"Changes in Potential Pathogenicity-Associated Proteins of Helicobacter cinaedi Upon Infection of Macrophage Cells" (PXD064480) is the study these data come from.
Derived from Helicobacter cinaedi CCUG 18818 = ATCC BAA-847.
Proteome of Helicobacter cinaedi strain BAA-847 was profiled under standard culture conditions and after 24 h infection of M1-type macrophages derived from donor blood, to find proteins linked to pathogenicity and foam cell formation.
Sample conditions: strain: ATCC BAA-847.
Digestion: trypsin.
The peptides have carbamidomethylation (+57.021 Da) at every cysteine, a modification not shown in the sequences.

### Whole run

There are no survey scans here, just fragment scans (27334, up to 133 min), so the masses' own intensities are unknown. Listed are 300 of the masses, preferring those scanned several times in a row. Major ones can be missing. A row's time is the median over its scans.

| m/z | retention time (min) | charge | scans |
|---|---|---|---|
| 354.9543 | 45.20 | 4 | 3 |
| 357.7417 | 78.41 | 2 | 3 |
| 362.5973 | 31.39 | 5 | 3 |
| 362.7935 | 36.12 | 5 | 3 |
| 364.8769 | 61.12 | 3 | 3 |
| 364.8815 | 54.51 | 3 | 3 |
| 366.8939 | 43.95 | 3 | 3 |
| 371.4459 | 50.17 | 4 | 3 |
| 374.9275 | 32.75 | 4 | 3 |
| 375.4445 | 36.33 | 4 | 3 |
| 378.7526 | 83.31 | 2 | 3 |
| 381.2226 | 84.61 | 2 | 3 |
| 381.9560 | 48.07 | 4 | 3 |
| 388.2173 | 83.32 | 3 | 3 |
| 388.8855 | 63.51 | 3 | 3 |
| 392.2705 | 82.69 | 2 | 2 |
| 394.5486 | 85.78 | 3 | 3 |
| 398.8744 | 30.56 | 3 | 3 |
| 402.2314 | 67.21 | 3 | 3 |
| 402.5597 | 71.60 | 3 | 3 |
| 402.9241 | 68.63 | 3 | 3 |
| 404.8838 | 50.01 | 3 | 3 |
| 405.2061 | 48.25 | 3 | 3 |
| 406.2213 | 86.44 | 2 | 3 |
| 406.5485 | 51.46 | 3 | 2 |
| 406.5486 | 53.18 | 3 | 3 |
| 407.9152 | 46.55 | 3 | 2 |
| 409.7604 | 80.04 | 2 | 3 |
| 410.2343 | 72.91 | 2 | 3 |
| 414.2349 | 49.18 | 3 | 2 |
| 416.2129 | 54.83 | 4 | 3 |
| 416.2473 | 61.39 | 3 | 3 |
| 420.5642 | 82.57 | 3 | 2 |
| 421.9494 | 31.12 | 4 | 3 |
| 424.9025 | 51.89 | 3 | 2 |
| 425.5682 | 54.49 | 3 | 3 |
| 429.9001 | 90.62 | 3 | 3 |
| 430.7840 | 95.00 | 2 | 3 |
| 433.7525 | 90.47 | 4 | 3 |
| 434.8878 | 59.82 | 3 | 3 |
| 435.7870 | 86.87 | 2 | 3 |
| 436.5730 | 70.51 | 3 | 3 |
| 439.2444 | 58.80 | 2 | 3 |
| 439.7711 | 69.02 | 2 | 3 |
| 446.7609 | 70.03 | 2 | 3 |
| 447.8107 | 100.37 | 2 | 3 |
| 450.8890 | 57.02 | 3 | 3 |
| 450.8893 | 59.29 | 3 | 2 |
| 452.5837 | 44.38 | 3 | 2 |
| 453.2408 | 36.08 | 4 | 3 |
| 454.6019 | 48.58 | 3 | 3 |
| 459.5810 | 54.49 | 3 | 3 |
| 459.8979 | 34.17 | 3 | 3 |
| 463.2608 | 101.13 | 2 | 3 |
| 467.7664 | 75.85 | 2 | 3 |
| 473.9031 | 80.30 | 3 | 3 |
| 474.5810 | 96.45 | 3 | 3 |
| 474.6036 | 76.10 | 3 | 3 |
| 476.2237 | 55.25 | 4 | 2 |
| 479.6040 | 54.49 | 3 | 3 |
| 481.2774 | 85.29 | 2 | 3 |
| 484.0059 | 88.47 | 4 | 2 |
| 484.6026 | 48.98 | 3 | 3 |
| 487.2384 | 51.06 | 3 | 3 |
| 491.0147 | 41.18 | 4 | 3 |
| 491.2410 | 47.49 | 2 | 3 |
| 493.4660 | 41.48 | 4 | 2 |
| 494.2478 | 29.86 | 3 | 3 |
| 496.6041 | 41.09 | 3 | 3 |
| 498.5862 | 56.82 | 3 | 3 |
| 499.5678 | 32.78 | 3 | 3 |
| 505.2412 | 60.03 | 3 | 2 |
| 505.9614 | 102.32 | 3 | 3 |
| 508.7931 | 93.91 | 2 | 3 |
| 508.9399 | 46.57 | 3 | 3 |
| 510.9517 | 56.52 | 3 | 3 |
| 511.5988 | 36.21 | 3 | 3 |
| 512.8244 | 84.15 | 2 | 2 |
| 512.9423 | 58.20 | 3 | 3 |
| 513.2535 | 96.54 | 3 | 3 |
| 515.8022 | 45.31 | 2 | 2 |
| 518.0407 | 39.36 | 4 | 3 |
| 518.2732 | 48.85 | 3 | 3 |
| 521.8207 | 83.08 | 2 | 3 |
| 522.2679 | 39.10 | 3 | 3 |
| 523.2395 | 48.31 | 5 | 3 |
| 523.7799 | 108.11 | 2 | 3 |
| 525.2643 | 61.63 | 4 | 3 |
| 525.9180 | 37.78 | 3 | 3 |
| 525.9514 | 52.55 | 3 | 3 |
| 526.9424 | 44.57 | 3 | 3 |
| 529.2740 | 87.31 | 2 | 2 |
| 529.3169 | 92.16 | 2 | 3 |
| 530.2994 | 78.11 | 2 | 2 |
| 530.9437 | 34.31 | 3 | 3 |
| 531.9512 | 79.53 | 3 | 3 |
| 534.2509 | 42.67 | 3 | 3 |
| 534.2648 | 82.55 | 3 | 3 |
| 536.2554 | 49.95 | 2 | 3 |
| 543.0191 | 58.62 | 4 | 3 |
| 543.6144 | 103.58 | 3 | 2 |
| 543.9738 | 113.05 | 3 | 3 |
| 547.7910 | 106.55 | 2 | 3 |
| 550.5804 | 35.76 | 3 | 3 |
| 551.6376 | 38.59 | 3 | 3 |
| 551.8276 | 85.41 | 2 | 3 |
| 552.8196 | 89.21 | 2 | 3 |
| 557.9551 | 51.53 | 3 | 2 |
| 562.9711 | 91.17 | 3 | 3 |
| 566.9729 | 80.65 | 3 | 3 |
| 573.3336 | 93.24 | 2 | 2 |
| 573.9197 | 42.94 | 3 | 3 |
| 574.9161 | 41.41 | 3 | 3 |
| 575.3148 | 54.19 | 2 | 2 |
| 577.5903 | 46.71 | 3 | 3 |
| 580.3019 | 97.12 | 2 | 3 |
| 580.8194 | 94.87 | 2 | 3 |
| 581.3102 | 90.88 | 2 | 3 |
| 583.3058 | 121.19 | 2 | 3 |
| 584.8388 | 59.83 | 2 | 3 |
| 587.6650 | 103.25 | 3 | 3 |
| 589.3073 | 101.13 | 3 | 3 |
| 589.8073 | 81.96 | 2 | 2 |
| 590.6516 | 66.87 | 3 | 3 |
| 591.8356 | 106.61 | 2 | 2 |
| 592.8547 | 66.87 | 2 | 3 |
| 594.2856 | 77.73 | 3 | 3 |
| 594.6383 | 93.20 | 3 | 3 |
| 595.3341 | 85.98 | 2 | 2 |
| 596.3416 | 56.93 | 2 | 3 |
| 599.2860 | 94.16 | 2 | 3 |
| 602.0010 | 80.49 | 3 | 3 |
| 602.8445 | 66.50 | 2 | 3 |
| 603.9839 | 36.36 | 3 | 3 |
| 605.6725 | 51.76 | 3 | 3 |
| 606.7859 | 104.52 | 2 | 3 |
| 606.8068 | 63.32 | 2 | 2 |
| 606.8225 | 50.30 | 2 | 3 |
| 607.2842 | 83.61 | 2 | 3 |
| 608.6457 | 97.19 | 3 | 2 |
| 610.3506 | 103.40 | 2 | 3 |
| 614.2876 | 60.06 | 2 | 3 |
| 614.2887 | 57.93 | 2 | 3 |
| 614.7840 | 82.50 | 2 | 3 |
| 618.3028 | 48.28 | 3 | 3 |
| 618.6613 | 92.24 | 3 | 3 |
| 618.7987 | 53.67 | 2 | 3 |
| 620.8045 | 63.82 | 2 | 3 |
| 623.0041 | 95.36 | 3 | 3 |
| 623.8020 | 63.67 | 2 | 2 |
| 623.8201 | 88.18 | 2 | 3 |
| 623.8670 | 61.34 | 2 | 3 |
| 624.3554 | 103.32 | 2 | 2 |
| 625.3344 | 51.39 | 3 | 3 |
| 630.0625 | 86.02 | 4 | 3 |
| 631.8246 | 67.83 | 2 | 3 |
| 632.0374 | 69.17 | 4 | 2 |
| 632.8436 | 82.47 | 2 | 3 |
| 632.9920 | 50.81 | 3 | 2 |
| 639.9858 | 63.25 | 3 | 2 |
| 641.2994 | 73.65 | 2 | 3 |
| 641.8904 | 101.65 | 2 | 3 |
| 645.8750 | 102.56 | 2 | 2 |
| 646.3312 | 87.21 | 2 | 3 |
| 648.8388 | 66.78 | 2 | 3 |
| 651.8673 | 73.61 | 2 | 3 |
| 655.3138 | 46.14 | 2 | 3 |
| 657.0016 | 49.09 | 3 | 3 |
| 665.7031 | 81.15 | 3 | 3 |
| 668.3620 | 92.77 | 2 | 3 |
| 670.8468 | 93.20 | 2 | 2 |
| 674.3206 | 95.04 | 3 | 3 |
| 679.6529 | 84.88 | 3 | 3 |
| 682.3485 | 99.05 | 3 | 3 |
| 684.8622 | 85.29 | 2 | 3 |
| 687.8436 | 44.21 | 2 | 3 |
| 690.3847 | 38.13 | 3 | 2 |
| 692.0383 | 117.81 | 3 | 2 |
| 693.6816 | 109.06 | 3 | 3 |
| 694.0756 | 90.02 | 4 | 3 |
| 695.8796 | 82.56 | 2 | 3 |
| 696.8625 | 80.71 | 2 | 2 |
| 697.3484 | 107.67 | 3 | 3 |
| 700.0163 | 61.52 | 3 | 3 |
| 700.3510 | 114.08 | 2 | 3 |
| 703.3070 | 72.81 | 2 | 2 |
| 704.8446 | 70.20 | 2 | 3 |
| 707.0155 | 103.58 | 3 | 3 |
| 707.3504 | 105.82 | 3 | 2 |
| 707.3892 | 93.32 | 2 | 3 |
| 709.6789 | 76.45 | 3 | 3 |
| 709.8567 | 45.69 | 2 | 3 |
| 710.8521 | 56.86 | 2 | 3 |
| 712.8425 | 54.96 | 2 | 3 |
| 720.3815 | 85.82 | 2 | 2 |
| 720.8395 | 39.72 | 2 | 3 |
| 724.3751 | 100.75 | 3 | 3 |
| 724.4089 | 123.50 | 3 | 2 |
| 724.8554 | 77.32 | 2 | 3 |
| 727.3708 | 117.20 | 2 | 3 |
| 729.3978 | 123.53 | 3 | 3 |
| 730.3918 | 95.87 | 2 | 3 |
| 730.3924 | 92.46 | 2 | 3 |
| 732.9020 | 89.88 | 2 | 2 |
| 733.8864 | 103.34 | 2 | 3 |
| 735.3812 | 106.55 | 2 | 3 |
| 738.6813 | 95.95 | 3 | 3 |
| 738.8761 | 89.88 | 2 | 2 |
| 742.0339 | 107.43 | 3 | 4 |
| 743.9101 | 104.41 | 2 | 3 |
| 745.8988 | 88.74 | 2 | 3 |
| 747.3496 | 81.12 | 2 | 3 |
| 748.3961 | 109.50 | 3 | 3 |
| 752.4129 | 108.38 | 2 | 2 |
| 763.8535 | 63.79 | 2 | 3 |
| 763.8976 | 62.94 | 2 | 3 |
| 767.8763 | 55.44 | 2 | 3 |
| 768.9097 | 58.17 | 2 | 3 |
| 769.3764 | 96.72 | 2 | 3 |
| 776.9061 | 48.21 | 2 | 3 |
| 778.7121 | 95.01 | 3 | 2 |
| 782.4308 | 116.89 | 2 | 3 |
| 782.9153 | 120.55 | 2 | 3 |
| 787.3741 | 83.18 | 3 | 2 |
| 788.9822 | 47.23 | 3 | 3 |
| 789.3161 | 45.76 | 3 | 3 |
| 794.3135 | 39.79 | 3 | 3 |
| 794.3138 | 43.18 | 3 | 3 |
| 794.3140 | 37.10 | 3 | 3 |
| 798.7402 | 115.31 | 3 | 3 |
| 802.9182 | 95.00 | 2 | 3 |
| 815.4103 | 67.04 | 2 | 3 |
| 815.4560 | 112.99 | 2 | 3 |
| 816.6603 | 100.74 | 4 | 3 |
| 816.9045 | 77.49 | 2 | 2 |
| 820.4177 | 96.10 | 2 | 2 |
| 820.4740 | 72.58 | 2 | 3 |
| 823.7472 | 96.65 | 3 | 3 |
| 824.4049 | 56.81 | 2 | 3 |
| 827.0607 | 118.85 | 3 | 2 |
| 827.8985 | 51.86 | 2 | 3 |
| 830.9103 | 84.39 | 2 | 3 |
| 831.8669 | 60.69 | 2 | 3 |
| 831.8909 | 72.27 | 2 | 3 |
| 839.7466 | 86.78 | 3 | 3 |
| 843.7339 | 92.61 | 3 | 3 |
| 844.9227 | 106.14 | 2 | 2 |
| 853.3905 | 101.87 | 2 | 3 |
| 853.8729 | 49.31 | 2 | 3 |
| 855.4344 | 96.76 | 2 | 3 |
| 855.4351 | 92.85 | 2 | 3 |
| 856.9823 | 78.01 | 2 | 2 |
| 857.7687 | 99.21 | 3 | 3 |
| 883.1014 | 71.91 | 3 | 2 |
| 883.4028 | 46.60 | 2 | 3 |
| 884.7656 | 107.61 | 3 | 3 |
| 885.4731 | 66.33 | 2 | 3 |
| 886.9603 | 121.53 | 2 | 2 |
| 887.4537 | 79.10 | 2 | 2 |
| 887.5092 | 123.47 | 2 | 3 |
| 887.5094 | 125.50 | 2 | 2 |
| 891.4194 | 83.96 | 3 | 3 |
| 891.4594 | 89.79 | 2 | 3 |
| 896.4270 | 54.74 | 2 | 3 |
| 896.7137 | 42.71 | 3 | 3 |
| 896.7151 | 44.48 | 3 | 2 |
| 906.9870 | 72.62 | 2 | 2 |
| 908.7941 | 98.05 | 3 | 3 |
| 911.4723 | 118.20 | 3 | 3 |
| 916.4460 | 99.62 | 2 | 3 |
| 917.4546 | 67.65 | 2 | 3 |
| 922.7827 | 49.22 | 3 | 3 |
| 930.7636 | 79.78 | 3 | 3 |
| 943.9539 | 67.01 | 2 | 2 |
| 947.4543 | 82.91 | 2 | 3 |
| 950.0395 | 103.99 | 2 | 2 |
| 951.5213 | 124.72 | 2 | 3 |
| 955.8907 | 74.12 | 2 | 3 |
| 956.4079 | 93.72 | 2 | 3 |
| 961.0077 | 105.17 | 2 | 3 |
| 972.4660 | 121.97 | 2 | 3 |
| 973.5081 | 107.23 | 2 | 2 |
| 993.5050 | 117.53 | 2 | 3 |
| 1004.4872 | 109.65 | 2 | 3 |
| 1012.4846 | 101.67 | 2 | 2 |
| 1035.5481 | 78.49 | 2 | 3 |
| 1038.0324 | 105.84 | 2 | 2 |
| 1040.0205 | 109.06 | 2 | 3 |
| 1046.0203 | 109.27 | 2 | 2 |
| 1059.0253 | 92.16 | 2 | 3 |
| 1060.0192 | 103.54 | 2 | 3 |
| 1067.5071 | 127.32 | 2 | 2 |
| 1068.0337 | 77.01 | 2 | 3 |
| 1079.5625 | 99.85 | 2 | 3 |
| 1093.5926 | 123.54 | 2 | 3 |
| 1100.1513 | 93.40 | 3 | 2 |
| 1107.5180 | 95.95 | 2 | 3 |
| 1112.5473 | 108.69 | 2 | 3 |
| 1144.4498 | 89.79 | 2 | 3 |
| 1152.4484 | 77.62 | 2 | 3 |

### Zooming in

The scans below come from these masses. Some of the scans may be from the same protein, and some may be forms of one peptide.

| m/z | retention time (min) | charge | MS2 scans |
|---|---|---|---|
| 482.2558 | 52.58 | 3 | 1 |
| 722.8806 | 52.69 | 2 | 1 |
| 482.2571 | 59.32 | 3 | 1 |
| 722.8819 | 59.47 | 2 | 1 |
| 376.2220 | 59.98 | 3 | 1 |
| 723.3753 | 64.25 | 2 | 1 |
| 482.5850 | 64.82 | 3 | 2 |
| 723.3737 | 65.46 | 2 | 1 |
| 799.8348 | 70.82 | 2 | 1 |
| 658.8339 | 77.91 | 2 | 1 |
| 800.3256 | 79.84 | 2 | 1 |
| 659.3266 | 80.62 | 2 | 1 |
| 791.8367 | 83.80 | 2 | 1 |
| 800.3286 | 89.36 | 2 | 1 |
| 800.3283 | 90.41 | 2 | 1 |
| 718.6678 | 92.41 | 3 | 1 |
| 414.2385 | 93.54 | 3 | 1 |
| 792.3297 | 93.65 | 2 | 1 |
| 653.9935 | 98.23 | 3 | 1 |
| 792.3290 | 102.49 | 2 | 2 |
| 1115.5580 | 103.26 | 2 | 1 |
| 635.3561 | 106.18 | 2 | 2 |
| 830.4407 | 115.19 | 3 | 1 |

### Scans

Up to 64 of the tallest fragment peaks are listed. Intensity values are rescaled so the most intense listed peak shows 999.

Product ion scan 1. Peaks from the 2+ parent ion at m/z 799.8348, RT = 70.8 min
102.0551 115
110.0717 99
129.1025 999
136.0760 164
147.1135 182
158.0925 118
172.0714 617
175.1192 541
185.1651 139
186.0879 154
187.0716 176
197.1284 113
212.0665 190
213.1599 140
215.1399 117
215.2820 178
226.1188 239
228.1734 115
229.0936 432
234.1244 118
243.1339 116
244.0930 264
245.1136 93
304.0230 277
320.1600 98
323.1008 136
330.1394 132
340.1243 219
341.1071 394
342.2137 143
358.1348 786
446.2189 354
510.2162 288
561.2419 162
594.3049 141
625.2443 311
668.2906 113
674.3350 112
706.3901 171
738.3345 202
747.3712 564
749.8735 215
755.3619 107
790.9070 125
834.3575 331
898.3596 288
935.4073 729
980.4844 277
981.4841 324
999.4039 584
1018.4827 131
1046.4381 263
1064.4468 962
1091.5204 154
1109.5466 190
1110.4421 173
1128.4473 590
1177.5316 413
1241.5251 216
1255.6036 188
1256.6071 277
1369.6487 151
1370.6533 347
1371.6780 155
Fragment ions:
ion	m/z
y1	175.1192
y4	510.2162
y5	625.2443
y6	738.3345
y7	898.3596
y8	999.4039
y9	1128.4473
y10	1241.5251
b2	172.0714
b3	229.0936
b4	358.1348
y1-NH3	158.0925
y4-CH4SO	446.2189
y5-CH4SO	561.2419
y7-CH4SO	834.3575
y8-CH4SO	935.4073
y9-CH4SO	1064.4468
y9-H2O	1110.4421
y10-CH4SO	1177.5316
b3-NH3	212.0665
b4-H2O	340.1243
b4-NH3	341.1071
a4	330.1394
internal-GGE	244.0930
imm. E	102.0551
Match: NGGEIETCLDM(ox)GMR [70%] / NGGEIETCLDMGM(ox)R [30%]

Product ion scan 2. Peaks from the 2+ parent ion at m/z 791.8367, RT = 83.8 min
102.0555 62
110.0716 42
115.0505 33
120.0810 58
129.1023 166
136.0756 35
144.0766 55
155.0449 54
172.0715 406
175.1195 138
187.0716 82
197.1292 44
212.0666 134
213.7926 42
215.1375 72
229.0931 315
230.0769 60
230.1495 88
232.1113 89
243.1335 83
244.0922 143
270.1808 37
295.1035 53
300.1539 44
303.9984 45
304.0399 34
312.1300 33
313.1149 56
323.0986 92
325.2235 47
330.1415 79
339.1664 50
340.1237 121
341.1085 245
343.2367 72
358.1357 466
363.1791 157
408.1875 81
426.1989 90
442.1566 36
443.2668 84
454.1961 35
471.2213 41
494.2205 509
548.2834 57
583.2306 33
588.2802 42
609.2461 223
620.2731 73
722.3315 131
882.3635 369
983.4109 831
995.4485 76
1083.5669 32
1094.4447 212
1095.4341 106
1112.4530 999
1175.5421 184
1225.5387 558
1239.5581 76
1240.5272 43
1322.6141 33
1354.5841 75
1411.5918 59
Fragment ions:
ion	m/z
y1	175.1195
y3	363.1791
y4	494.2205
y5	609.2461
y6	722.3315
y7	882.3635
y8	983.4109
y9	1112.4530
y10	1225.5387
y11	1354.5841
y12	1411.5918
b2	172.0715
b3	229.0931
b4	358.1357
b5	471.2213
y9-H2O	1094.4447
y9-NH3	1095.4341
b2-NH3	155.0449
b3-NH3	212.0666
b4-H2O	340.1237
b4-NH3	341.1085
b5-NH3	454.1961
b6-NH3	583.2306
a2	144.0766
a4	330.1415
internal-GG	115.0505
internal-GE	187.0716
internal-EI-CO	215.1375
internal-EI	243.1335
internal-GGE	244.0922
internal-GEI	300.1539
imm. E	102.0555
Match: NGGEIETCLDMGMR [99%]

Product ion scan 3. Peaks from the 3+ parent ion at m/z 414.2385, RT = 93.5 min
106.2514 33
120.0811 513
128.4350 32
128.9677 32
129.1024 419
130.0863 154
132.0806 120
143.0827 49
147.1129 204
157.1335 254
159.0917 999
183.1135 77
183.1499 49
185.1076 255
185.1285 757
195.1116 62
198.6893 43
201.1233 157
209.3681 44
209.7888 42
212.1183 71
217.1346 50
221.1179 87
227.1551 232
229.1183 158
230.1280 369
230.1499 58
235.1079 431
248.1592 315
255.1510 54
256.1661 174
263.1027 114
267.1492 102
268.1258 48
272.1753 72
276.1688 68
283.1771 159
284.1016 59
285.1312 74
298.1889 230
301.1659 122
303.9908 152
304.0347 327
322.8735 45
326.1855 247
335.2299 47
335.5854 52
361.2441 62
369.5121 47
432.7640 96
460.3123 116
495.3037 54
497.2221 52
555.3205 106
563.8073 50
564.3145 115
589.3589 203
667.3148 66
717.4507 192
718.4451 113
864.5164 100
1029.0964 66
Fragment ions:
ion	m/z
y1	147.1129
y2	248.1592
y3	361.2441
y4	460.3123
y5	589.3589
y6	717.4507
y7	864.5164
y7 2+	432.7640
y9 2+	563.8073
b2	229.1183
y1-H2O	129.1024
y1-NH3	130.0863
y2-H2O	230.1499
a2	201.1233
imm. F	120.0811
Match: IDFFKEVITK at M+1 [99%]

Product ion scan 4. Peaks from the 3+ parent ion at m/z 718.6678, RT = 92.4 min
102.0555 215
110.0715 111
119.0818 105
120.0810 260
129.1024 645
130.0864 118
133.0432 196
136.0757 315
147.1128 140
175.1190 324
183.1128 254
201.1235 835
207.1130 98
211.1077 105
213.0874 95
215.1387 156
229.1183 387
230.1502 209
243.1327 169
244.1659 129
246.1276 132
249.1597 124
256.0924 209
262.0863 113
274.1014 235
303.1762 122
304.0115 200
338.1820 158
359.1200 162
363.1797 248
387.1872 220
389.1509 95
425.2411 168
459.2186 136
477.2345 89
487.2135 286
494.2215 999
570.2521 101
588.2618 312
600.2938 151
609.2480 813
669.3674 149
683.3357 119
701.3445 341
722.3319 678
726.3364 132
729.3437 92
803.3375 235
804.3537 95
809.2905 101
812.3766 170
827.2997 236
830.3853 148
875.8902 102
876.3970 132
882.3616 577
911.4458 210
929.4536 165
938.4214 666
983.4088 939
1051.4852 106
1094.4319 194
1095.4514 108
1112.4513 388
Compared with scan 2, the neutral mass is about 571.32 Da heavier. The peaks in common include scan 2's y1, y3, y4, y5, y6, y7, y8 and y9. Moved by the same mass: scan 2's b4 to 929.4536 (b9 here).
Fragment ions:
ion	m/z
y1	175.1190
y3	363.1797
y4	494.2215
y5	609.2480
y6	722.3319
y7	882.3616
y8	983.4088
y9	1112.4513
b2	229.1183
b9	929.4536
y9-H2O	1094.4319
b2-H2O	211.1077
b4-H2O	425.2411
b9-H2O	911.4458
a1	102.0555
a2	201.1235
internal-IT	215.1387
internal-TK	230.1502
internal-EI	243.1327
internal-TC	262.0863
internal-N(deam)GGE	359.1200
internal-CLD	389.1509
imm. C(cam)	133.0432
Match: EVITKN(deam)GGEIETCLDMGMR [85%] / something else [15%]

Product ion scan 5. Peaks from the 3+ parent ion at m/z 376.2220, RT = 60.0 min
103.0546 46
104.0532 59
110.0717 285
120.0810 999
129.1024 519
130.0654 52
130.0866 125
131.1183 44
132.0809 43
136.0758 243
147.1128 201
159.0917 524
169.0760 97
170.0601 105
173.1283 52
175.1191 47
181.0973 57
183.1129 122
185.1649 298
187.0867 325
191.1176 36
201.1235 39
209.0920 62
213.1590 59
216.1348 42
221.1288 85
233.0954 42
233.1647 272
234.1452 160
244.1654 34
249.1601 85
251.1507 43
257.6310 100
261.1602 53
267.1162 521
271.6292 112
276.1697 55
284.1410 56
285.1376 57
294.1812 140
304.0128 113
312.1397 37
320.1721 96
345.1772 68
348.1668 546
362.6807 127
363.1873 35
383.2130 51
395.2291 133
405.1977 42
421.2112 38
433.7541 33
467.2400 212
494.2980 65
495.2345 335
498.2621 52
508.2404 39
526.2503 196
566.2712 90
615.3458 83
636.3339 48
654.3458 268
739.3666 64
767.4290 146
Fragment ions:
ion	m/z
y1	147.1128
y2	234.1452
y3	363.1873
y4	526.2503
y5	654.3458
y6	767.4290
y7 2+	433.7541
b2	261.1602
y1-H2O	129.1024
y1-NH3	130.0866
y2-H2O	216.1348
y3-H2O	345.1772
y4-H2O	508.2404
y5-H2O	636.3339
a2	233.1647
internal-KYE	421.2112
imm. F	120.0810
imm. Y	136.0758
Match: FIVIKYESK [99%]

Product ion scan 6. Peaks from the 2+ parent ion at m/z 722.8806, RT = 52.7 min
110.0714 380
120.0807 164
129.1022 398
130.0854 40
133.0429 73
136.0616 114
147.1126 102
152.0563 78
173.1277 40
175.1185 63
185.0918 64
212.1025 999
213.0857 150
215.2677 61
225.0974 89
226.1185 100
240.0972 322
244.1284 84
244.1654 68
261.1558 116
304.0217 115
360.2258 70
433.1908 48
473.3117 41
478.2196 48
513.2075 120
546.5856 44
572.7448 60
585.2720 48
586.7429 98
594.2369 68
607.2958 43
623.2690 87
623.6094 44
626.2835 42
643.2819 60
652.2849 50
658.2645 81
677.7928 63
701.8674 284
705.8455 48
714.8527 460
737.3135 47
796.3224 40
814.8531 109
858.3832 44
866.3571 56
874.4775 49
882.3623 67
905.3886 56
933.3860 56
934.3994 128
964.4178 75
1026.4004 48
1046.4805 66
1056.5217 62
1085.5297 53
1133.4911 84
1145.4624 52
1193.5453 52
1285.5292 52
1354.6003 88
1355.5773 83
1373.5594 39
Fragment ions:
ion	m/z
y1	147.1126
y2	261.1558
y3	360.2258
y4	473.3117
y7	874.4775
b9	1085.5297
y1-H2O	129.1022
y1-NH3	130.0854
y2-NH3	244.1284
b8-NH3 2+	478.2196
Match: KEQNAWQSLVNK [90%]

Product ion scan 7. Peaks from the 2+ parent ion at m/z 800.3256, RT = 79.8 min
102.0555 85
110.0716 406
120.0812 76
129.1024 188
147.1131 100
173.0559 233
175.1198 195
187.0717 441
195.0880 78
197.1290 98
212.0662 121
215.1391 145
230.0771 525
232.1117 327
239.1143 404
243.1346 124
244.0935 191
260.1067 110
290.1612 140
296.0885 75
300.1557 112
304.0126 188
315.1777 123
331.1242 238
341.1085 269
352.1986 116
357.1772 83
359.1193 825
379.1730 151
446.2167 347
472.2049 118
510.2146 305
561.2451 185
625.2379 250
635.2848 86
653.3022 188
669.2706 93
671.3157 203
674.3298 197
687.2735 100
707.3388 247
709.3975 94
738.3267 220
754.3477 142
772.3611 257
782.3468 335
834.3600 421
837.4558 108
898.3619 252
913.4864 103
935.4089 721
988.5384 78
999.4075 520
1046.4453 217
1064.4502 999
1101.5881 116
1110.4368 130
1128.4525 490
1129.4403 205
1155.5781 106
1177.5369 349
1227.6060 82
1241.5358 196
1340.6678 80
Fragment ions:
ion	m/z
y1	175.1198
y3	379.1730
y4	510.2146
y5	625.2379
y6	738.3267
y7	898.3619
y8	999.4075
y9	1128.4525
y10	1241.5358
b2	173.0559
b3	230.0771
b4	359.1193
b5	472.2049
y3-CH4SO	315.1777
y4-CH4SO	446.2167
y5-CH4SO	561.2451
y6-CH4SO	674.3298
y7-CH4SO	834.3600
y8-CH4SO	935.4089
y9-CH4SO	1064.4502
y9-H2O	1110.4368
y10-CH4SO	1177.5369
b3-H2O	212.0662
b4-H2O	341.1085
a4	331.1242
internal-GGE	244.0935
internal-GEI	300.1557
internal-GGEI	357.1772
imm. E	102.0555
Match: N(deam)GGEIETCLDMGM(ox)R [85%] / N(deam)GGEIETCLDM(ox)GMR [10%]

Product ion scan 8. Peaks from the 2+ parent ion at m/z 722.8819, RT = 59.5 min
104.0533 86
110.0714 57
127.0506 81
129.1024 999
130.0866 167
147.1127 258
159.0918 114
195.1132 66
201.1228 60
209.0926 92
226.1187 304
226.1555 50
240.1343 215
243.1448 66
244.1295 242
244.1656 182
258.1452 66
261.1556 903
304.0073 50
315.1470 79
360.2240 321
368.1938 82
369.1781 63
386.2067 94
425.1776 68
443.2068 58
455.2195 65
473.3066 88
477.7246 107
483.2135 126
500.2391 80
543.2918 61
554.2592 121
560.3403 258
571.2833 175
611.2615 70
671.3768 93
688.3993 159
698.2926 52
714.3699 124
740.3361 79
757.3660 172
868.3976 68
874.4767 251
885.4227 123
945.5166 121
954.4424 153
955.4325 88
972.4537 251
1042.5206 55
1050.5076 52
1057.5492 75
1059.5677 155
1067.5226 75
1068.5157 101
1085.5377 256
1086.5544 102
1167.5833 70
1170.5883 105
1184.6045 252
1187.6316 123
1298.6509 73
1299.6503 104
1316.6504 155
Same precursor as scan 6, but 7 min later. Recurring here: that scan's b9, y1, y2, y3, y4 and y7.
Fragment ions:
ion	m/z
y1	147.1127
y2	261.1556
y3	360.2240
y4	473.3066
y5	560.3403
y6	688.3993
y7	874.4767
y8	945.5166
y9	1059.5677
y11	1316.6504
b2	258.1452
b3	386.2067
b5	571.2833
b6	757.3660
b7	885.4227
b8	972.4537
b9	1085.5377
b10	1184.6045
b11	1298.6509
y1-H2O	129.1024
y1-NH3	130.0866
y2-H2O	243.1448
y2-NH3	244.1295
y6-NH3	671.3768
y10-NH3	1170.5883
b2-H2O	240.1343
b3-H2O	368.1938
b3-NH3	369.1781
b5-NH3	554.2592
b6-NH3	740.3361
b7-NH3	868.3976
b8-H2O	954.4424
b8-NH3	955.4325
b8-H2O 2+	477.7246
b9-H2O	1067.5226
b9-NH3	1068.5157
b10-NH3	1167.5833
a5	543.2918
a9	1057.5492
precursor-NH3 2+	714.3699
internal-SL	201.1228
internal-WQ	315.1470
imm. W	159.0918
b11 isotope	1299.6503
Match: KEQNAWQSLVNK [99%]

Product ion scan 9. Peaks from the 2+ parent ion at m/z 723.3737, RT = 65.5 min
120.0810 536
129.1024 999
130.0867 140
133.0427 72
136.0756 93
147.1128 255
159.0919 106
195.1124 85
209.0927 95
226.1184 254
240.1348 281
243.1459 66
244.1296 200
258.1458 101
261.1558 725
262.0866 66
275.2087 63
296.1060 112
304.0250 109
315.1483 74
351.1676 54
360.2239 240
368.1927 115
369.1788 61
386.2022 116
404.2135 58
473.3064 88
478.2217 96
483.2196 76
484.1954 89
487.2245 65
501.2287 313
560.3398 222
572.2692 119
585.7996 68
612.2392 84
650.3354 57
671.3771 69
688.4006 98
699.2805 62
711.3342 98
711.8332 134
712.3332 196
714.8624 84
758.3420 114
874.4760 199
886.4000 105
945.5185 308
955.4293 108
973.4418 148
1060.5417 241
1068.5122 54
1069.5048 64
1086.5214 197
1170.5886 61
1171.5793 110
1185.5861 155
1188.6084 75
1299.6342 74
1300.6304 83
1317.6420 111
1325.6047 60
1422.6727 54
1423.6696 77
Relative to scan 8, this peptide measures about 0.98 Da heavier. Shared peaks include that scan's y1, y2, y3, y4, y5, y6, y7 and y8. Shifted by that mass: that scan's b5 to 572.2692, b6 to 758.3420, b7 to 886.4000, b8 to 973.4418, b9 to 1086.5214.
Fragment ions:
ion	m/z
y1	147.1128
y2	261.1558
y3	360.2239
y4	473.3064
y5	560.3398
y6	688.4006
y7	874.4760
y8	945.5185
y9	1060.5417
y10	1188.6084
y11	1317.6420
b2	258.1458
b3	386.2022
b4	501.2287
b5	572.2692
b6	758.3420
b7	886.4000
b8	973.4418
b8 2+	487.2245
b9	1086.5214
b10	1185.5861
b11	1299.6342
y1-H2O	129.1024
y1-NH3	130.0867
y2-H2O	243.1459
y2-NH3	244.1296
y6-NH3	671.3771
y10-H2O	1170.5886
y10-NH3	1171.5793
y10-H2O 2+	585.7996
y11-NH3	1300.6304
b2-H2O	240.1348
b3-H2O	368.1927
b3-NH3	369.1788
b4-H2O	483.2196
b4-NH3	484.1954
b8-H2O	955.4293
b8-H2O 2+	478.2217
b9-H2O	1068.5122
b9-NH3	1069.5048
precursor-NH3 2+	714.8624
imm. W	159.0919
Match: KEQN(deam)AWQSLVNK [99%]

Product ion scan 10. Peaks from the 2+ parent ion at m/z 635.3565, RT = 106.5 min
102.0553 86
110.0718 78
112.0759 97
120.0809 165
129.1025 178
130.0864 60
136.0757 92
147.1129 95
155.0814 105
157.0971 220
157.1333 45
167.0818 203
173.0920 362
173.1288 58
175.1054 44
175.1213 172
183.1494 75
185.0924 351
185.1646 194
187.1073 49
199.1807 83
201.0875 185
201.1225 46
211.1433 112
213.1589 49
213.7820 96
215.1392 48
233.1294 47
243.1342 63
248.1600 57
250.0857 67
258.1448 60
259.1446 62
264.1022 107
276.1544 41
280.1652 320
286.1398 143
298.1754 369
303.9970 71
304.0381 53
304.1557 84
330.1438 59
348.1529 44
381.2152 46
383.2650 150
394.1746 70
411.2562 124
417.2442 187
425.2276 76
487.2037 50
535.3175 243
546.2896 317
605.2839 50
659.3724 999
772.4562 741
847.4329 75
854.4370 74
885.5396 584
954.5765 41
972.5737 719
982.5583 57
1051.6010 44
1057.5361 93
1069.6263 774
Fragment ions:
ion	m/z
y1	175.1213
y3	417.2442
y4	546.2896
y5	659.3724
y6	772.4562
y7	885.5396
y8	972.5737
y9	1069.6263
y9 2+	535.3175
b2	201.0875
a2	173.0920
internal-PS-CO	157.0971
internal-PS-H2O	167.0818
internal-SL-CO	173.1288
internal-PS	185.0924
internal-SL	201.1225
internal-LE-CO	215.1392
internal-LE	243.1342
internal-PSL-H2O	280.1652
internal-PSL	298.1754
imm. E	102.0553
Match: AEPSLILELER [99%]

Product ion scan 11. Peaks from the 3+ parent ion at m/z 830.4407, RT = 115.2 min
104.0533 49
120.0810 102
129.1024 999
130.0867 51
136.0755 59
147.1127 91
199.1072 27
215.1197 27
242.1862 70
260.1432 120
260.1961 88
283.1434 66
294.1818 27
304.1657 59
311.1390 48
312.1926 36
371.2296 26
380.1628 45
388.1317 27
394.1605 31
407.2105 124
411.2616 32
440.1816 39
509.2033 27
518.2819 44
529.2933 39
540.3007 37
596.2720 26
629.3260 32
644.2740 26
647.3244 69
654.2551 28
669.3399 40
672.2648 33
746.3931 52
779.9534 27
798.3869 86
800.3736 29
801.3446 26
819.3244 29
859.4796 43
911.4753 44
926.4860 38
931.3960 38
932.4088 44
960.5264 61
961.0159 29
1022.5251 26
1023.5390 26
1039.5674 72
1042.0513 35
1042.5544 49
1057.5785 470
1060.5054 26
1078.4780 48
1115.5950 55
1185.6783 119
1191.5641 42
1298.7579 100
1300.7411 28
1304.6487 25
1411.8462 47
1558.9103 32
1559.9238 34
Fragment ions:
ion	m/z
y1	147.1127
y2	260.1961
y4	518.2819
y5	647.3244
y6	746.3931
y7	859.4796
y8	960.5264
y9	1057.5785
y9 2+	529.2933
y10	1185.6783
y11	1298.7579
y12	1411.8462
y13	1558.9103
y13 2+	779.9534
y17 2+	1042.0513
y18 2+	1115.5950
b2	260.1432
b3	407.2105
b6	800.3736
b7	931.3960
b8	1078.4780
b9	1191.5641
b9 2+	596.2720
b10	1304.6487
y1-H2O	129.1024
y1-NH3	130.0867
y2-H2O	242.1862
y3-H2O	371.2296
y5-H2O	629.3260
y9-H2O	1039.5674
internal-PT	199.1072
internal-FY-CO	283.1434
internal-PTL-H2O	294.1818
internal-FY	311.1390
internal-PTL	312.1926
internal-TMF	380.1628
internal-YET	394.1605
internal-PTLV	411.2616
internal-FYE	440.1816
internal-ETMF	509.2033
internal-PTLVE	540.3007
imm. M	104.0533
imm. F	120.0810
imm. Y	136.0755
y17 2+ isotope	1042.5544
y13 isotope	1559.9238
Match: MKFYETMFILKPTLVEEEIK [99%]

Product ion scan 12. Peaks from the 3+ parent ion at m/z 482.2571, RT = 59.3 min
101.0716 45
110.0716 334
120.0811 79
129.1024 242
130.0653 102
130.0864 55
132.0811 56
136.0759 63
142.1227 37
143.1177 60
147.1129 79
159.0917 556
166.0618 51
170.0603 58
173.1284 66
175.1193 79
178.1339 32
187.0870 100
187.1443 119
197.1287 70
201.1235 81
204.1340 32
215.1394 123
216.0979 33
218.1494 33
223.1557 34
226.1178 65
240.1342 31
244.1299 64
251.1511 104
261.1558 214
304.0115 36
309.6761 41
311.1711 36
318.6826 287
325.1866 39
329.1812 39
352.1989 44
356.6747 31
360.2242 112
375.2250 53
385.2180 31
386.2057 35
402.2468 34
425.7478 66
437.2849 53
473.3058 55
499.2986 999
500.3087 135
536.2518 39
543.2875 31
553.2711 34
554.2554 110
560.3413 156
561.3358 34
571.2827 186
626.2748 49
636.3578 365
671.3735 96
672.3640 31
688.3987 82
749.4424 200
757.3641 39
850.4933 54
The same neutral mass as scan 8, in a different charge state and at about the same time. Recurring here: that scan's b5, b6, y1, y2, y3, y4, y5 and y6.
Fragment ions:
ion	m/z
y1	147.1129
y2	261.1558
y3	360.2242
y4	473.3058
y5	560.3413
y6	688.3987
b3	386.2057
b5	571.2827
b6	757.3641
y1-H2O	129.1024
y1-NH3	130.0864
y2-NH3	244.1299
y6-NH3	671.3735
b2-H2O	240.1342
b5-H2O	553.2711
b5-NH3	554.2554
a5	543.2875
internal-QSL-H2O	311.1711
internal-QSL	329.1812
imm. Q	101.0716
imm. W	159.0917
Match: KEQNAWQSLVNK [99%]

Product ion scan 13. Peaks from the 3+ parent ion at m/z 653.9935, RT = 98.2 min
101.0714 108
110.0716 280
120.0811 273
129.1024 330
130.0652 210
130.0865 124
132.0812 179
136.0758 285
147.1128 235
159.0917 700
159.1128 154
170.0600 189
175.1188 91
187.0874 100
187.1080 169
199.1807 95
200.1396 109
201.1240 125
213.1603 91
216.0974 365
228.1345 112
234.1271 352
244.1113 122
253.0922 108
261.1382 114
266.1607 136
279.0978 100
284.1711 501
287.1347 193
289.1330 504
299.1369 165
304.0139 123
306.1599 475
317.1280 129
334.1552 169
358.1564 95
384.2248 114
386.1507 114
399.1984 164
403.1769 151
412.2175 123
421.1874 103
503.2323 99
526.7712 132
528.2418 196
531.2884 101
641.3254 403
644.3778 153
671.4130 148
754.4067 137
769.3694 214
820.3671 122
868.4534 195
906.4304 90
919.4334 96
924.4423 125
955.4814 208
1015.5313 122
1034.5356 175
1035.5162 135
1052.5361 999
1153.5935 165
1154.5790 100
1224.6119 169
Fragment ions: no assignments
Match: no peptide assigned

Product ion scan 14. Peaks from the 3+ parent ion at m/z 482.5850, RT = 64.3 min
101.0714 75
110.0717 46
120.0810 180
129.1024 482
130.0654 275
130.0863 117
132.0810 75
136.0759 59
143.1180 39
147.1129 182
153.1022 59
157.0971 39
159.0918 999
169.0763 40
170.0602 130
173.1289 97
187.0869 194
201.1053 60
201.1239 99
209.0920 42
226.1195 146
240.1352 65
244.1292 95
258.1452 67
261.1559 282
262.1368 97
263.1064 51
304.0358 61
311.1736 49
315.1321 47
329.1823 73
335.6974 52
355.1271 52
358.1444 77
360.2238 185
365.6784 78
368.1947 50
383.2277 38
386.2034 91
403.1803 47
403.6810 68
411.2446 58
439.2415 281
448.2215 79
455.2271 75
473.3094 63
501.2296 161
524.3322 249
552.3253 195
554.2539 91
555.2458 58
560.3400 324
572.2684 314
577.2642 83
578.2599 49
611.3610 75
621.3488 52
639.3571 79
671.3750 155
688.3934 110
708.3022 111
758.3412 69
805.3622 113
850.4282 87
Same neutral mass as scan 9, in a different charge state. Recurring here: that scan's b5, b6, y1, y2, y3, y4, y5 and y6.
Fragment ions:
ion	m/z
y1	147.1129
y2	261.1559
y3	360.2238
y4	473.3094
y5	560.3400
y6	688.3934
b2	258.1452
b3	386.2034
b4	501.2296
b5	572.2684
b6	758.3412
y1-H2O	129.1024
y1-NH3	130.0863
y2-NH3	244.1292
y6-NH3	671.3750
y6-H2O 2+	335.6974
b2-H2O	240.1352
b3-H2O	368.1947
b5-H2O	554.2539
b5-NH3	555.2458
internal-SL-CO	173.1289
internal-SL	201.1239
internal-QSL-H2O	311.1736
internal-QN(deam)A	315.1321
internal-QSL	329.1823
imm. Q	101.0714
imm. W	159.0918
Match: KEQN(deam)AWQSLVNK [99%]

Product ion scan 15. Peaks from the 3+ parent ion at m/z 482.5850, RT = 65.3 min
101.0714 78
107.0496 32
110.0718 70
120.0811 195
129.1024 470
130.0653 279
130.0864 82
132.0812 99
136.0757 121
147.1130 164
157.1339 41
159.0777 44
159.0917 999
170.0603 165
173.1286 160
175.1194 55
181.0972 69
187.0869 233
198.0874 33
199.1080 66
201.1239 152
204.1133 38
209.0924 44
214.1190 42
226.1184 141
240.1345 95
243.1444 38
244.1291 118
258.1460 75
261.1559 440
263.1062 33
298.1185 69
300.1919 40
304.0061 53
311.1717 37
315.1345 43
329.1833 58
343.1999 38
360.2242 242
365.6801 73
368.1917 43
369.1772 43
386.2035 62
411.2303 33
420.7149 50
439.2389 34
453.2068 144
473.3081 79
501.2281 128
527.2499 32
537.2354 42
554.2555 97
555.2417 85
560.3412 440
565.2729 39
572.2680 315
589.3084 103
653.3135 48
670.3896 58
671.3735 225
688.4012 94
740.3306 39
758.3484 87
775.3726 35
The same precursor as scan 14. Recurring here: that scan's b5, b6, y1, y2, y3, y4, y5 and y6.
Fragment ions:
ion	m/z
y1	147.1130
y2	261.1559
y3	360.2242
y4	473.3081
y5	560.3412
y6	688.4012
b2	258.1460
b3	386.2035
b4	501.2281
b5	572.2680
b6	758.3484
y1-H2O	129.1024
y1-NH3	130.0864
y2-H2O	243.1444
y2-NH3	244.1291
y3-NH3	343.1999
y6-H2O	670.3896
y6-NH3	671.3735
b2-H2O	240.1345
b3-H2O	368.1917
b3-NH3	369.1772
b5-H2O	554.2555
b5-NH3	555.2417
b6-H2O	740.3306
internal-SL-CO	173.1286
internal-SL	201.1239
internal-VN	214.1190
internal-SLV	300.1919
internal-QSL-H2O	311.1717
internal-QSL	329.1833
imm. Q	101.0714
imm. W	159.0917
Match: KEQN(deam)AWQSLVNK [99%]

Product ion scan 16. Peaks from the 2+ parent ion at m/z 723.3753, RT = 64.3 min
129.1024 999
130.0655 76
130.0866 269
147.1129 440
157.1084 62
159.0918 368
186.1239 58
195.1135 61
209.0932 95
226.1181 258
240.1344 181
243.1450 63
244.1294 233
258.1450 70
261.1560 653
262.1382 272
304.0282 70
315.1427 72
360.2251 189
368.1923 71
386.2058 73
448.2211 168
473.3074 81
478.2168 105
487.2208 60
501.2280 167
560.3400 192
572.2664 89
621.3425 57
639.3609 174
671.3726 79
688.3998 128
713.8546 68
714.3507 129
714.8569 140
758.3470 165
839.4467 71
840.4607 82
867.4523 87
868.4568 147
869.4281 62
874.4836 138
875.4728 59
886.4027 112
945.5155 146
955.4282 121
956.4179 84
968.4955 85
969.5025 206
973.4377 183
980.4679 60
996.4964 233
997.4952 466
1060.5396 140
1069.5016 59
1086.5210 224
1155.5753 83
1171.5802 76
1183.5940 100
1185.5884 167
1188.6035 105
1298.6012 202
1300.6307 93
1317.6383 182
The same neutral mass as scan 14, in a different charge state and at about the same time. Recurring here: that scan's b5, b6, y1, y2, y3, y4, y5 and y6.
Fragment ions:
ion	m/z
y1	147.1129
y2	261.1560
y3	360.2251
y4	473.3074
y5	560.3400
y6	688.3998
y7	874.4836
y8	945.5155
y9	1060.5396
y10	1188.6035
y11	1317.6383
b2	258.1450
b3	386.2058
b4	501.2280
b5	572.2664
b6	758.3470
b7	886.4027
b8	973.4377
b8 2+	487.2208
b9	1086.5210
b10	1185.5884
y1-H2O	129.1024
y1-NH3	130.0866
y2-H2O	243.1450
y2-NH3	244.1294
y6-NH3	671.3726
y10-NH3	1171.5802
y11-NH3	1300.6307
b2-H2O	240.1344
b3-H2O	368.1923
b8-H2O	955.4282
b8-NH3	956.4179
b8-H2O 2+	478.2168
b9-NH3	1069.5016
precursor-NH3 2+	714.8569
internal-WQ	315.1427
imm. W	159.0918
Match: KEQN(deam)AWQSLVNK [99%]

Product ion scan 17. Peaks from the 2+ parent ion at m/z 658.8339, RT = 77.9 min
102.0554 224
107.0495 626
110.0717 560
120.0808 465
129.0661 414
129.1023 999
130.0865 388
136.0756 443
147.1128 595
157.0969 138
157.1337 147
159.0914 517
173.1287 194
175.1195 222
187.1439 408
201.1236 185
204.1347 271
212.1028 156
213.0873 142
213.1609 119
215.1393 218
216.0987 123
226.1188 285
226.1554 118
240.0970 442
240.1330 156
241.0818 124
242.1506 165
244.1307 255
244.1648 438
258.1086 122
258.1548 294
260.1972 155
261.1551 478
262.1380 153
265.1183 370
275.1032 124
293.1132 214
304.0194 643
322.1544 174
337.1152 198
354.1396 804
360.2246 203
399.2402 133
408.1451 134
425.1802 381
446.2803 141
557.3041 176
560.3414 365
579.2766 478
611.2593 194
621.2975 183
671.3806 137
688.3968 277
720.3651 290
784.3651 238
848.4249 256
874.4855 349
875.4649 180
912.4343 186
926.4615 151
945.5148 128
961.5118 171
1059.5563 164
Relative to scan 6, this peptide measures about 128.09 Da lighter. Recurring here: scan 6's y1, y2, y3 and y7.
Fragment ions:
ion	m/z
y1	147.1128
y2	261.1551
y3	360.2246
y5	560.3414
y6	688.3968
y7	874.4855
y8	945.5148
y9	1059.5563
b2	258.1086
y1-H2O	129.1023
y1-NH3	130.0865
y2-NH3	244.1307
y6-NH3	671.3806
b2-H2O	240.0970
b2-NH3	241.0818
b3-H2O	354.1396
b4-H2O	425.1802
b5-H2O	611.2593
a1	102.0554
imm. W	159.0914
Match: EQNAWQSLVNK [99%]

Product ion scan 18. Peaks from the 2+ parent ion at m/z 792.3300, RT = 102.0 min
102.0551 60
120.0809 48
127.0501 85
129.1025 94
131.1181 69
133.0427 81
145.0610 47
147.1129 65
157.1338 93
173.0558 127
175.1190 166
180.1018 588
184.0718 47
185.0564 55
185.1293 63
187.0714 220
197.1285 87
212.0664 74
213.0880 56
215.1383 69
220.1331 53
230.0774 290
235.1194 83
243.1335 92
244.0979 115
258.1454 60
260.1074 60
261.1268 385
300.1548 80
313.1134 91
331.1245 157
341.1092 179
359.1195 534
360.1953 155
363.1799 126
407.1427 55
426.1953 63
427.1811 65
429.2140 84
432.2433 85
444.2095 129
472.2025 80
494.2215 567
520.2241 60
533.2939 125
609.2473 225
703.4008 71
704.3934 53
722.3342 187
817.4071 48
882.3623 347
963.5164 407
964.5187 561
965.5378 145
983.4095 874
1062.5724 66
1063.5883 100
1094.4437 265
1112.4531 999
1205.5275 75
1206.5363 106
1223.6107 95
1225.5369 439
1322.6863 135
Relative to scan 2, the neutral mass is about 0.99 Da heavier. Shared peaks include scan 2's y3, y4, y5, y6, y7, y8, y9 and y10. Shifted by that mass: that scan's b2 to 173.0558, b3 to 230.0774, b4 to 359.1195, b5 to 472.2025.
Fragment ions:
ion	m/z
y1	175.1190
y3	363.1799
y4	494.2215
y5	609.2473
y6	722.3342
y7	882.3623
y8	983.4095
y9	1112.4531
y10	1225.5369
b2	173.0558
b3	230.0774
b4	359.1195
b5	472.2025
y9-H2O	1094.4437
b3-H2O	212.0664
b4-H2O	341.1092
a2	145.0610
a4	331.1245
a5	444.2095
internal-GE	187.0714
internal-EI-CO	215.1383
internal-EI	243.1335
internal-GEI	300.1548
imm. E	102.0551
imm. C(cam)	133.0427
Match: N(deam)GGEIETCLDMGMR [98%]

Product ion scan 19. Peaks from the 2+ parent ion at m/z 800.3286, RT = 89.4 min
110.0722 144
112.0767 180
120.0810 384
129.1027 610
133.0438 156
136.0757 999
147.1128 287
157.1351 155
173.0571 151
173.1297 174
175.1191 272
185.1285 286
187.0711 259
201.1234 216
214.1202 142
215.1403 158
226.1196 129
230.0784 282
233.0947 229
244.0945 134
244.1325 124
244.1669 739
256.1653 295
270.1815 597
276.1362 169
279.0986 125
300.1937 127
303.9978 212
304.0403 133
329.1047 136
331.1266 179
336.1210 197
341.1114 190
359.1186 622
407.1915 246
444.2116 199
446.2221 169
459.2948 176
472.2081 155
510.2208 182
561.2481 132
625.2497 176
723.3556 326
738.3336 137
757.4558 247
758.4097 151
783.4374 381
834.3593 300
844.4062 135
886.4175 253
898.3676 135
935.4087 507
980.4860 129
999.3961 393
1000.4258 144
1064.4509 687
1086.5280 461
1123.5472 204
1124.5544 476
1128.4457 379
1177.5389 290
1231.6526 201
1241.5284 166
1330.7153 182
The same precursor as scan 7, but 10 min later. A modification may sit on another residue here, which would move the fragments between the two sites. Shared peaks include scan 7's y1, y4, y5, y6, y7, y8, y9 and y10.
Fragment ions:
ion	m/z
y1	175.1191
y4	510.2208
y5	625.2497
y6	738.3336
y7	898.3676
y8	999.3961
y9	1128.4457
y10	1241.5284
b2	173.0571
b3	230.0784
b4	359.1186
b5	472.2081
y4-CH4SO	446.2221
y5-CH4SO	561.2481
y8-CH4SO	935.4087
y9-CH4SO	1064.4509
y10-CH4SO	1177.5389
b4-H2O	341.1114
a4	331.1266
a5	444.2116
imm. C(cam)	133.0438
Match: N(deam)GGEIETCLDM(ox)GMR [55%] / N(deam)GGEIETCLDMGM(ox)R [45%]

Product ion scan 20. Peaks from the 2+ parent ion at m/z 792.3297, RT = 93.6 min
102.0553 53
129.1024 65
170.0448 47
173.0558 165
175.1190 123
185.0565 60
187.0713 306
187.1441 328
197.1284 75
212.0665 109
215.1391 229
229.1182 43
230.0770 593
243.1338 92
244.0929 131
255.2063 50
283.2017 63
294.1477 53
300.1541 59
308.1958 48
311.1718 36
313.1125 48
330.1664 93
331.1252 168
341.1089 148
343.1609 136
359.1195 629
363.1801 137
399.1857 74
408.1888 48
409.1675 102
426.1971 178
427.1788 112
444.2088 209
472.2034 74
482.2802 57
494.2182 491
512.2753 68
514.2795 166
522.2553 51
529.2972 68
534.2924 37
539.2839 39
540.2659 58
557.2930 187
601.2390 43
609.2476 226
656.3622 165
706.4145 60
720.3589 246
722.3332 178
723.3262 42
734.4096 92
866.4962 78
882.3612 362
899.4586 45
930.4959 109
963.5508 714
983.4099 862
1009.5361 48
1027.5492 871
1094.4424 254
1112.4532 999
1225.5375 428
Same precursor as scan 18, but 8 min earlier. The peaks in common include scan 18's y3, y4, y5, y6, y7, y8, y9 and y10.
Fragment ions:
ion	m/z
y1	175.1190
y3	363.1801
y4	494.2182
y5	609.2476
y6	722.3332
y7	882.3612
y8	983.4099
y9	1112.4532
y10	1225.5375
b2	173.0558
b3	230.0770
b4	359.1195
b5	472.2034
y9-H2O	1094.4424
b3-H2O	212.0665
b4-H2O	341.1089
a4	331.1252
a5	444.2088
internal-GE	187.0713
internal-EI-CO	215.1391
internal-LD	229.1182
internal-EI	243.1338
internal-GGE	244.0929
internal-GEI	300.1541
imm. E	102.0553
Match: N(deam)GGEIETCLDMGMR [98%]

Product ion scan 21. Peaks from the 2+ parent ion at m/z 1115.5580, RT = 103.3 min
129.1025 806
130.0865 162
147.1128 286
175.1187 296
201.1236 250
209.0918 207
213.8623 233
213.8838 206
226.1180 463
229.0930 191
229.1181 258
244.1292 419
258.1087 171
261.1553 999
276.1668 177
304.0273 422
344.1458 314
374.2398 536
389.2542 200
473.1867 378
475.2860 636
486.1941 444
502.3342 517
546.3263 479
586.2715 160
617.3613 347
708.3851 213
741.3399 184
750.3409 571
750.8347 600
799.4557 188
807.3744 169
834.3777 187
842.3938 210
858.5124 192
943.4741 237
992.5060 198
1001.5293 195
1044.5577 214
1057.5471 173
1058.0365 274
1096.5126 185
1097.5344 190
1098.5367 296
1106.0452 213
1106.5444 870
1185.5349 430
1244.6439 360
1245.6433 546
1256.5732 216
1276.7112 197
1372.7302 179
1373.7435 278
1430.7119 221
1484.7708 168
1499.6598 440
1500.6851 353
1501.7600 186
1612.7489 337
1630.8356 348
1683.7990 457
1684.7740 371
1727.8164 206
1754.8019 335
Fragment ions: no assignments
Match: none found

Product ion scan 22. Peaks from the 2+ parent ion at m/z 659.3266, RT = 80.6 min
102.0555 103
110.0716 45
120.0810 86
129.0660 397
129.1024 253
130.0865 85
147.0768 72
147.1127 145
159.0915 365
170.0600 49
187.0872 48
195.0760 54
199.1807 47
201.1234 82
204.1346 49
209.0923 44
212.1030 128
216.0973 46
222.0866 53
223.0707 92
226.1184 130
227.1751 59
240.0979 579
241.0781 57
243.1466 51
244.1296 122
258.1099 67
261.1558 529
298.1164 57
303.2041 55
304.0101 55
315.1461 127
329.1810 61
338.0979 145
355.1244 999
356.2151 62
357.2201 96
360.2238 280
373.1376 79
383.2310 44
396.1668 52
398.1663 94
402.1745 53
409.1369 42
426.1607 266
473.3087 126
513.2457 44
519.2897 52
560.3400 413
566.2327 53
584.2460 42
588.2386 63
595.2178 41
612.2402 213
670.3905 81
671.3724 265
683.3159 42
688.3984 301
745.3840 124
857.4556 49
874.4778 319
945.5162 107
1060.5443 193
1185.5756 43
Relative to scan 17, the neutral mass is about 0.99 Da heavier. Shared peaks include that scan's b2, y1, y2, y3, y5, y6, y7 and y8. Shifted by that mass: scan 17's y9 to 1060.5443.
Fragment ions:
ion	m/z
y1	147.1127
y2	261.1558
y3	360.2238
y4	473.3087
y5	560.3400
y6	688.3984
y7	874.4778
y8	945.5162
y9	1060.5443
b2	258.1099
b3	373.1376
y1-H2O	129.1024
y1-NH3	130.0865
y2-H2O	243.1466
y2-NH3	244.1296
y6-H2O	670.3905
y6-NH3	671.3724
y7-NH3	857.4556
b2-H2O	240.0979
b3-H2O	355.1244
b4-H2O	426.1607
b5-H2O	612.2402
a1	102.0555
internal-SL	201.1234
internal-QS	216.0973
internal-WQ	315.1461
internal-QSL	329.1810
internal-WQS	402.1745
imm. W	159.0915
Match: EQN(deam)AWQSLVNK [99%]

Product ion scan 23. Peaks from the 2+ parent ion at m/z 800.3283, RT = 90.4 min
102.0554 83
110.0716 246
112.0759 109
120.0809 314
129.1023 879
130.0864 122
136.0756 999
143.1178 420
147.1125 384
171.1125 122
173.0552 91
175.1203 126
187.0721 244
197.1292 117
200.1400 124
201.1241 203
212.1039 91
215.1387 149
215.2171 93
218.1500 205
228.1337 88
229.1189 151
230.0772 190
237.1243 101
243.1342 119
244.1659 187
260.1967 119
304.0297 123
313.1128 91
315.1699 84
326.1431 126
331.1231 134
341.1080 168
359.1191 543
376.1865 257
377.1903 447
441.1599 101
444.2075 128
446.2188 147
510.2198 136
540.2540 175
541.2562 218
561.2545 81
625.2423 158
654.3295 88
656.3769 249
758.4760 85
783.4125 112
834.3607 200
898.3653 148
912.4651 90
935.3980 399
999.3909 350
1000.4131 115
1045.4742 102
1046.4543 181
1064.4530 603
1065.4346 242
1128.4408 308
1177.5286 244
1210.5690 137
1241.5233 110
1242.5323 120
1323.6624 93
The same precursor as scan 7, but 11 min later. A modification may sit on another residue here, which would move the fragments between the two sites. Recurring here: scan 7's b4, y1, y4, y5, y7, y8, y9 and y10.
Fragment ions:
ion	m/z
y1	175.1203
y4	510.2198
y5	625.2423
y7	898.3653
y8	999.3909
y9	1128.4408
y10	1241.5233
b2	173.0552
b3	230.0772
b4	359.1191
y4-CH4SO	446.2188
y7-CH4SO	834.3607
y9-CH4SO	1064.4530
y10-CH4SO	1177.5286
b4-H2O	341.1080
a4	331.1231
imm. E	102.0554
y10 isotope	1242.5323
Match: N(deam)GGEIETCLDM(ox)GMR [50%] / N(deam)GGEIETCLDMGM(ox)R [45%]

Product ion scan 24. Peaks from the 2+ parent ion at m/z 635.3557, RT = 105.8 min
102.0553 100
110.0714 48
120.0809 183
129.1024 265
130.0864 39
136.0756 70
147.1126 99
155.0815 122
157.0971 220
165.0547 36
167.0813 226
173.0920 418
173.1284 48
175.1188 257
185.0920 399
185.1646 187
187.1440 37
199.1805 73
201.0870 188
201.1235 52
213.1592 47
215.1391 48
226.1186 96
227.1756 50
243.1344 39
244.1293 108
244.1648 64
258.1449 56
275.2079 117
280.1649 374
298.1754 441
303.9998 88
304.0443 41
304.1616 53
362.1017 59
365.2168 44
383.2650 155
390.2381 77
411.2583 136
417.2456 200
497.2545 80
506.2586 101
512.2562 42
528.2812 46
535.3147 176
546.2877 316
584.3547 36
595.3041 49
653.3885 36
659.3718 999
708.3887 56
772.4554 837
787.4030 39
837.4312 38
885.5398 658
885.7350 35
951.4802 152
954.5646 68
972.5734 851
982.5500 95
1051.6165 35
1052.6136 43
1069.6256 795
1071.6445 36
The same precursor as scan 10. The peaks in common include scan 10's y3, y4, y5, y6, y7, y8, y9 and y9 2+.
Fragment ions:
ion	m/z
y1	175.1188
y2	304.1616
y3	417.2456
y4	546.2877
y5	659.3718
y6	772.4554
y7	885.5398
y8	972.5734
y9	1069.6256
y9 2+	535.3147
b2	201.0870
y4-H2O	528.2812
y8-H2O	954.5646
y9-H2O	1051.6165
a2	173.0920
internal-PS-CO	157.0971
internal-PS-H2O	167.0813
internal-SL-CO	173.1284
internal-PS	185.0920
internal-LI-CO	199.1805
internal-SL	201.1235
internal-LE-CO	215.1391
internal-LI	227.1756
internal-LE	243.1344
internal-PSL-H2O	280.1649
internal-PSL	298.1754
internal-PSLI	411.2583
internal-PSLILE	653.3885
imm. E	102.0553
y9-H2O isotope	1052.6136
Match: AEPSLILELER [99%]

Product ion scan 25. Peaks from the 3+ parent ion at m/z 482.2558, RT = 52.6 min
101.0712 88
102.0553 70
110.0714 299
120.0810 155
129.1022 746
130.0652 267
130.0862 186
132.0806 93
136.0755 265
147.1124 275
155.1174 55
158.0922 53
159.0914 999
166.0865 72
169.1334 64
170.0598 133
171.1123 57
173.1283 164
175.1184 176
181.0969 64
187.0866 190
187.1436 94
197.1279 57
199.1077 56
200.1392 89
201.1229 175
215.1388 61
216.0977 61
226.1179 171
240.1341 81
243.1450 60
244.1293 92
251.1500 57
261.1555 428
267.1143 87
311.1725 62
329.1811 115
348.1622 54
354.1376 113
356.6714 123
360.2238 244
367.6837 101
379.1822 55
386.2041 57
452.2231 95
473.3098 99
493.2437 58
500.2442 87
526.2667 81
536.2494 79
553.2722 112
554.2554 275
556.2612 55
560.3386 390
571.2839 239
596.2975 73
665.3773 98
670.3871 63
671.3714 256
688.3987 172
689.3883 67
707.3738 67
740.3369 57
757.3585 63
The same neutral mass as scan 6, at another charge and at about the same time. The peaks in common include that scan's y1, y2, y3 and y4.
Fragment ions:
ion	m/z
y1	147.1124
y2	261.1555
y3	360.2238
y4	473.3098
y5	560.3386
y6	688.3987
b3	386.2041
b4	500.2442
b5	571.2839
b6	757.3585
b6 2+	379.1822
y1-H2O	129.1022
y1-NH3	130.0862
y2-H2O	243.1450
y2-NH3	244.1293
y6-H2O	670.3871
y6-NH3	671.3714
b2-H2O	240.1341
b5-H2O	553.2722
b5-NH3	554.2554
b6-NH3	740.3369
internal-SL-CO	173.1283
internal-SL	201.1229
internal-QS	216.0977
internal-QSL-H2O	311.1725
internal-QSL	329.1811
imm. Q	101.0712
imm. E	102.0553
imm. W	159.0914
Match: KEQNAWQSLVNK [99%]

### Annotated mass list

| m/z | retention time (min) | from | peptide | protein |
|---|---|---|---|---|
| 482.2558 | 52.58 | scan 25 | KEQNAWQSLVNK | rpsF |
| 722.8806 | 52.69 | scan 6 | KEQNAWQSLVNK | rpsF |
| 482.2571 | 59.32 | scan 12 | KEQNAWQSLVNK | rpsF |
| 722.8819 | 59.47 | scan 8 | KEQNAWQSLVNK | rpsF |
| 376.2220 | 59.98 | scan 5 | FIVIKYESK | rpsF |
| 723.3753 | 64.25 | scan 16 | KEQN(deam)AWQSLVNK | rpsF |
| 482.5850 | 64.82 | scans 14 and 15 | KEQN(deam)AWQSLVNK | rpsF |
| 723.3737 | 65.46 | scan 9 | KEQN(deam)AWQSLVNK | rpsF |
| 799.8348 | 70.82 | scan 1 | NGGEIETCLDM(ox)GMR (site uncertain) | rpsF |
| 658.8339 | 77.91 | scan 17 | EQNAWQSLVNK | rpsF |
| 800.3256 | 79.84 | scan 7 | N(deam)GGEIETCLDMGM(ox)R (site uncertain) | rpsF |
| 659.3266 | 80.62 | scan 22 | EQN(deam)AWQSLVNK | rpsF |
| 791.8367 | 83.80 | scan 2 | NGGEIETCLDMGMR | rpsF |
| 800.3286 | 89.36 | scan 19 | N(deam)GGEIETCLDM(ox)GMR (site uncertain) | rpsF |
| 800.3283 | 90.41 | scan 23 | N(deam)GGEIETCLDM(ox)GMR (site uncertain) | rpsF |
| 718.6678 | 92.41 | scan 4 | EVITKN(deam)GGEIETCLDMGMR | rpsF |
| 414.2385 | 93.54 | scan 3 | IDFFKEVITK at M+1 | rpsF |
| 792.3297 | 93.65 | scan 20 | N(deam)GGEIETCLDMGMR | rpsF |
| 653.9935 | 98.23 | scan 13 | no label | - |
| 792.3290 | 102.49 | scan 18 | N(deam)GGEIETCLDMGMR | rpsF |
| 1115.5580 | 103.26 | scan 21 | no label | - |
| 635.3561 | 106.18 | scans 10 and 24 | AEPSLILELER | rpsF |
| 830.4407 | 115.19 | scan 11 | MKFYETMFILKPTLVEEEIK | rpsF |

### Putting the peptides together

- Scans 1, 2, 3, 4, 5, 6, 7, 8, 9, 10, 11, 12, 14, 15, 16, 17, 18, 19, 20, 22, 23, 24 and 25: 8 peptides of Small ribosomal subunit protein bS6 (rpsF, A0AAI8MLE7). These scans cover residues 1-20, 23-46, 67-77 and 88-108 of its 136 residues.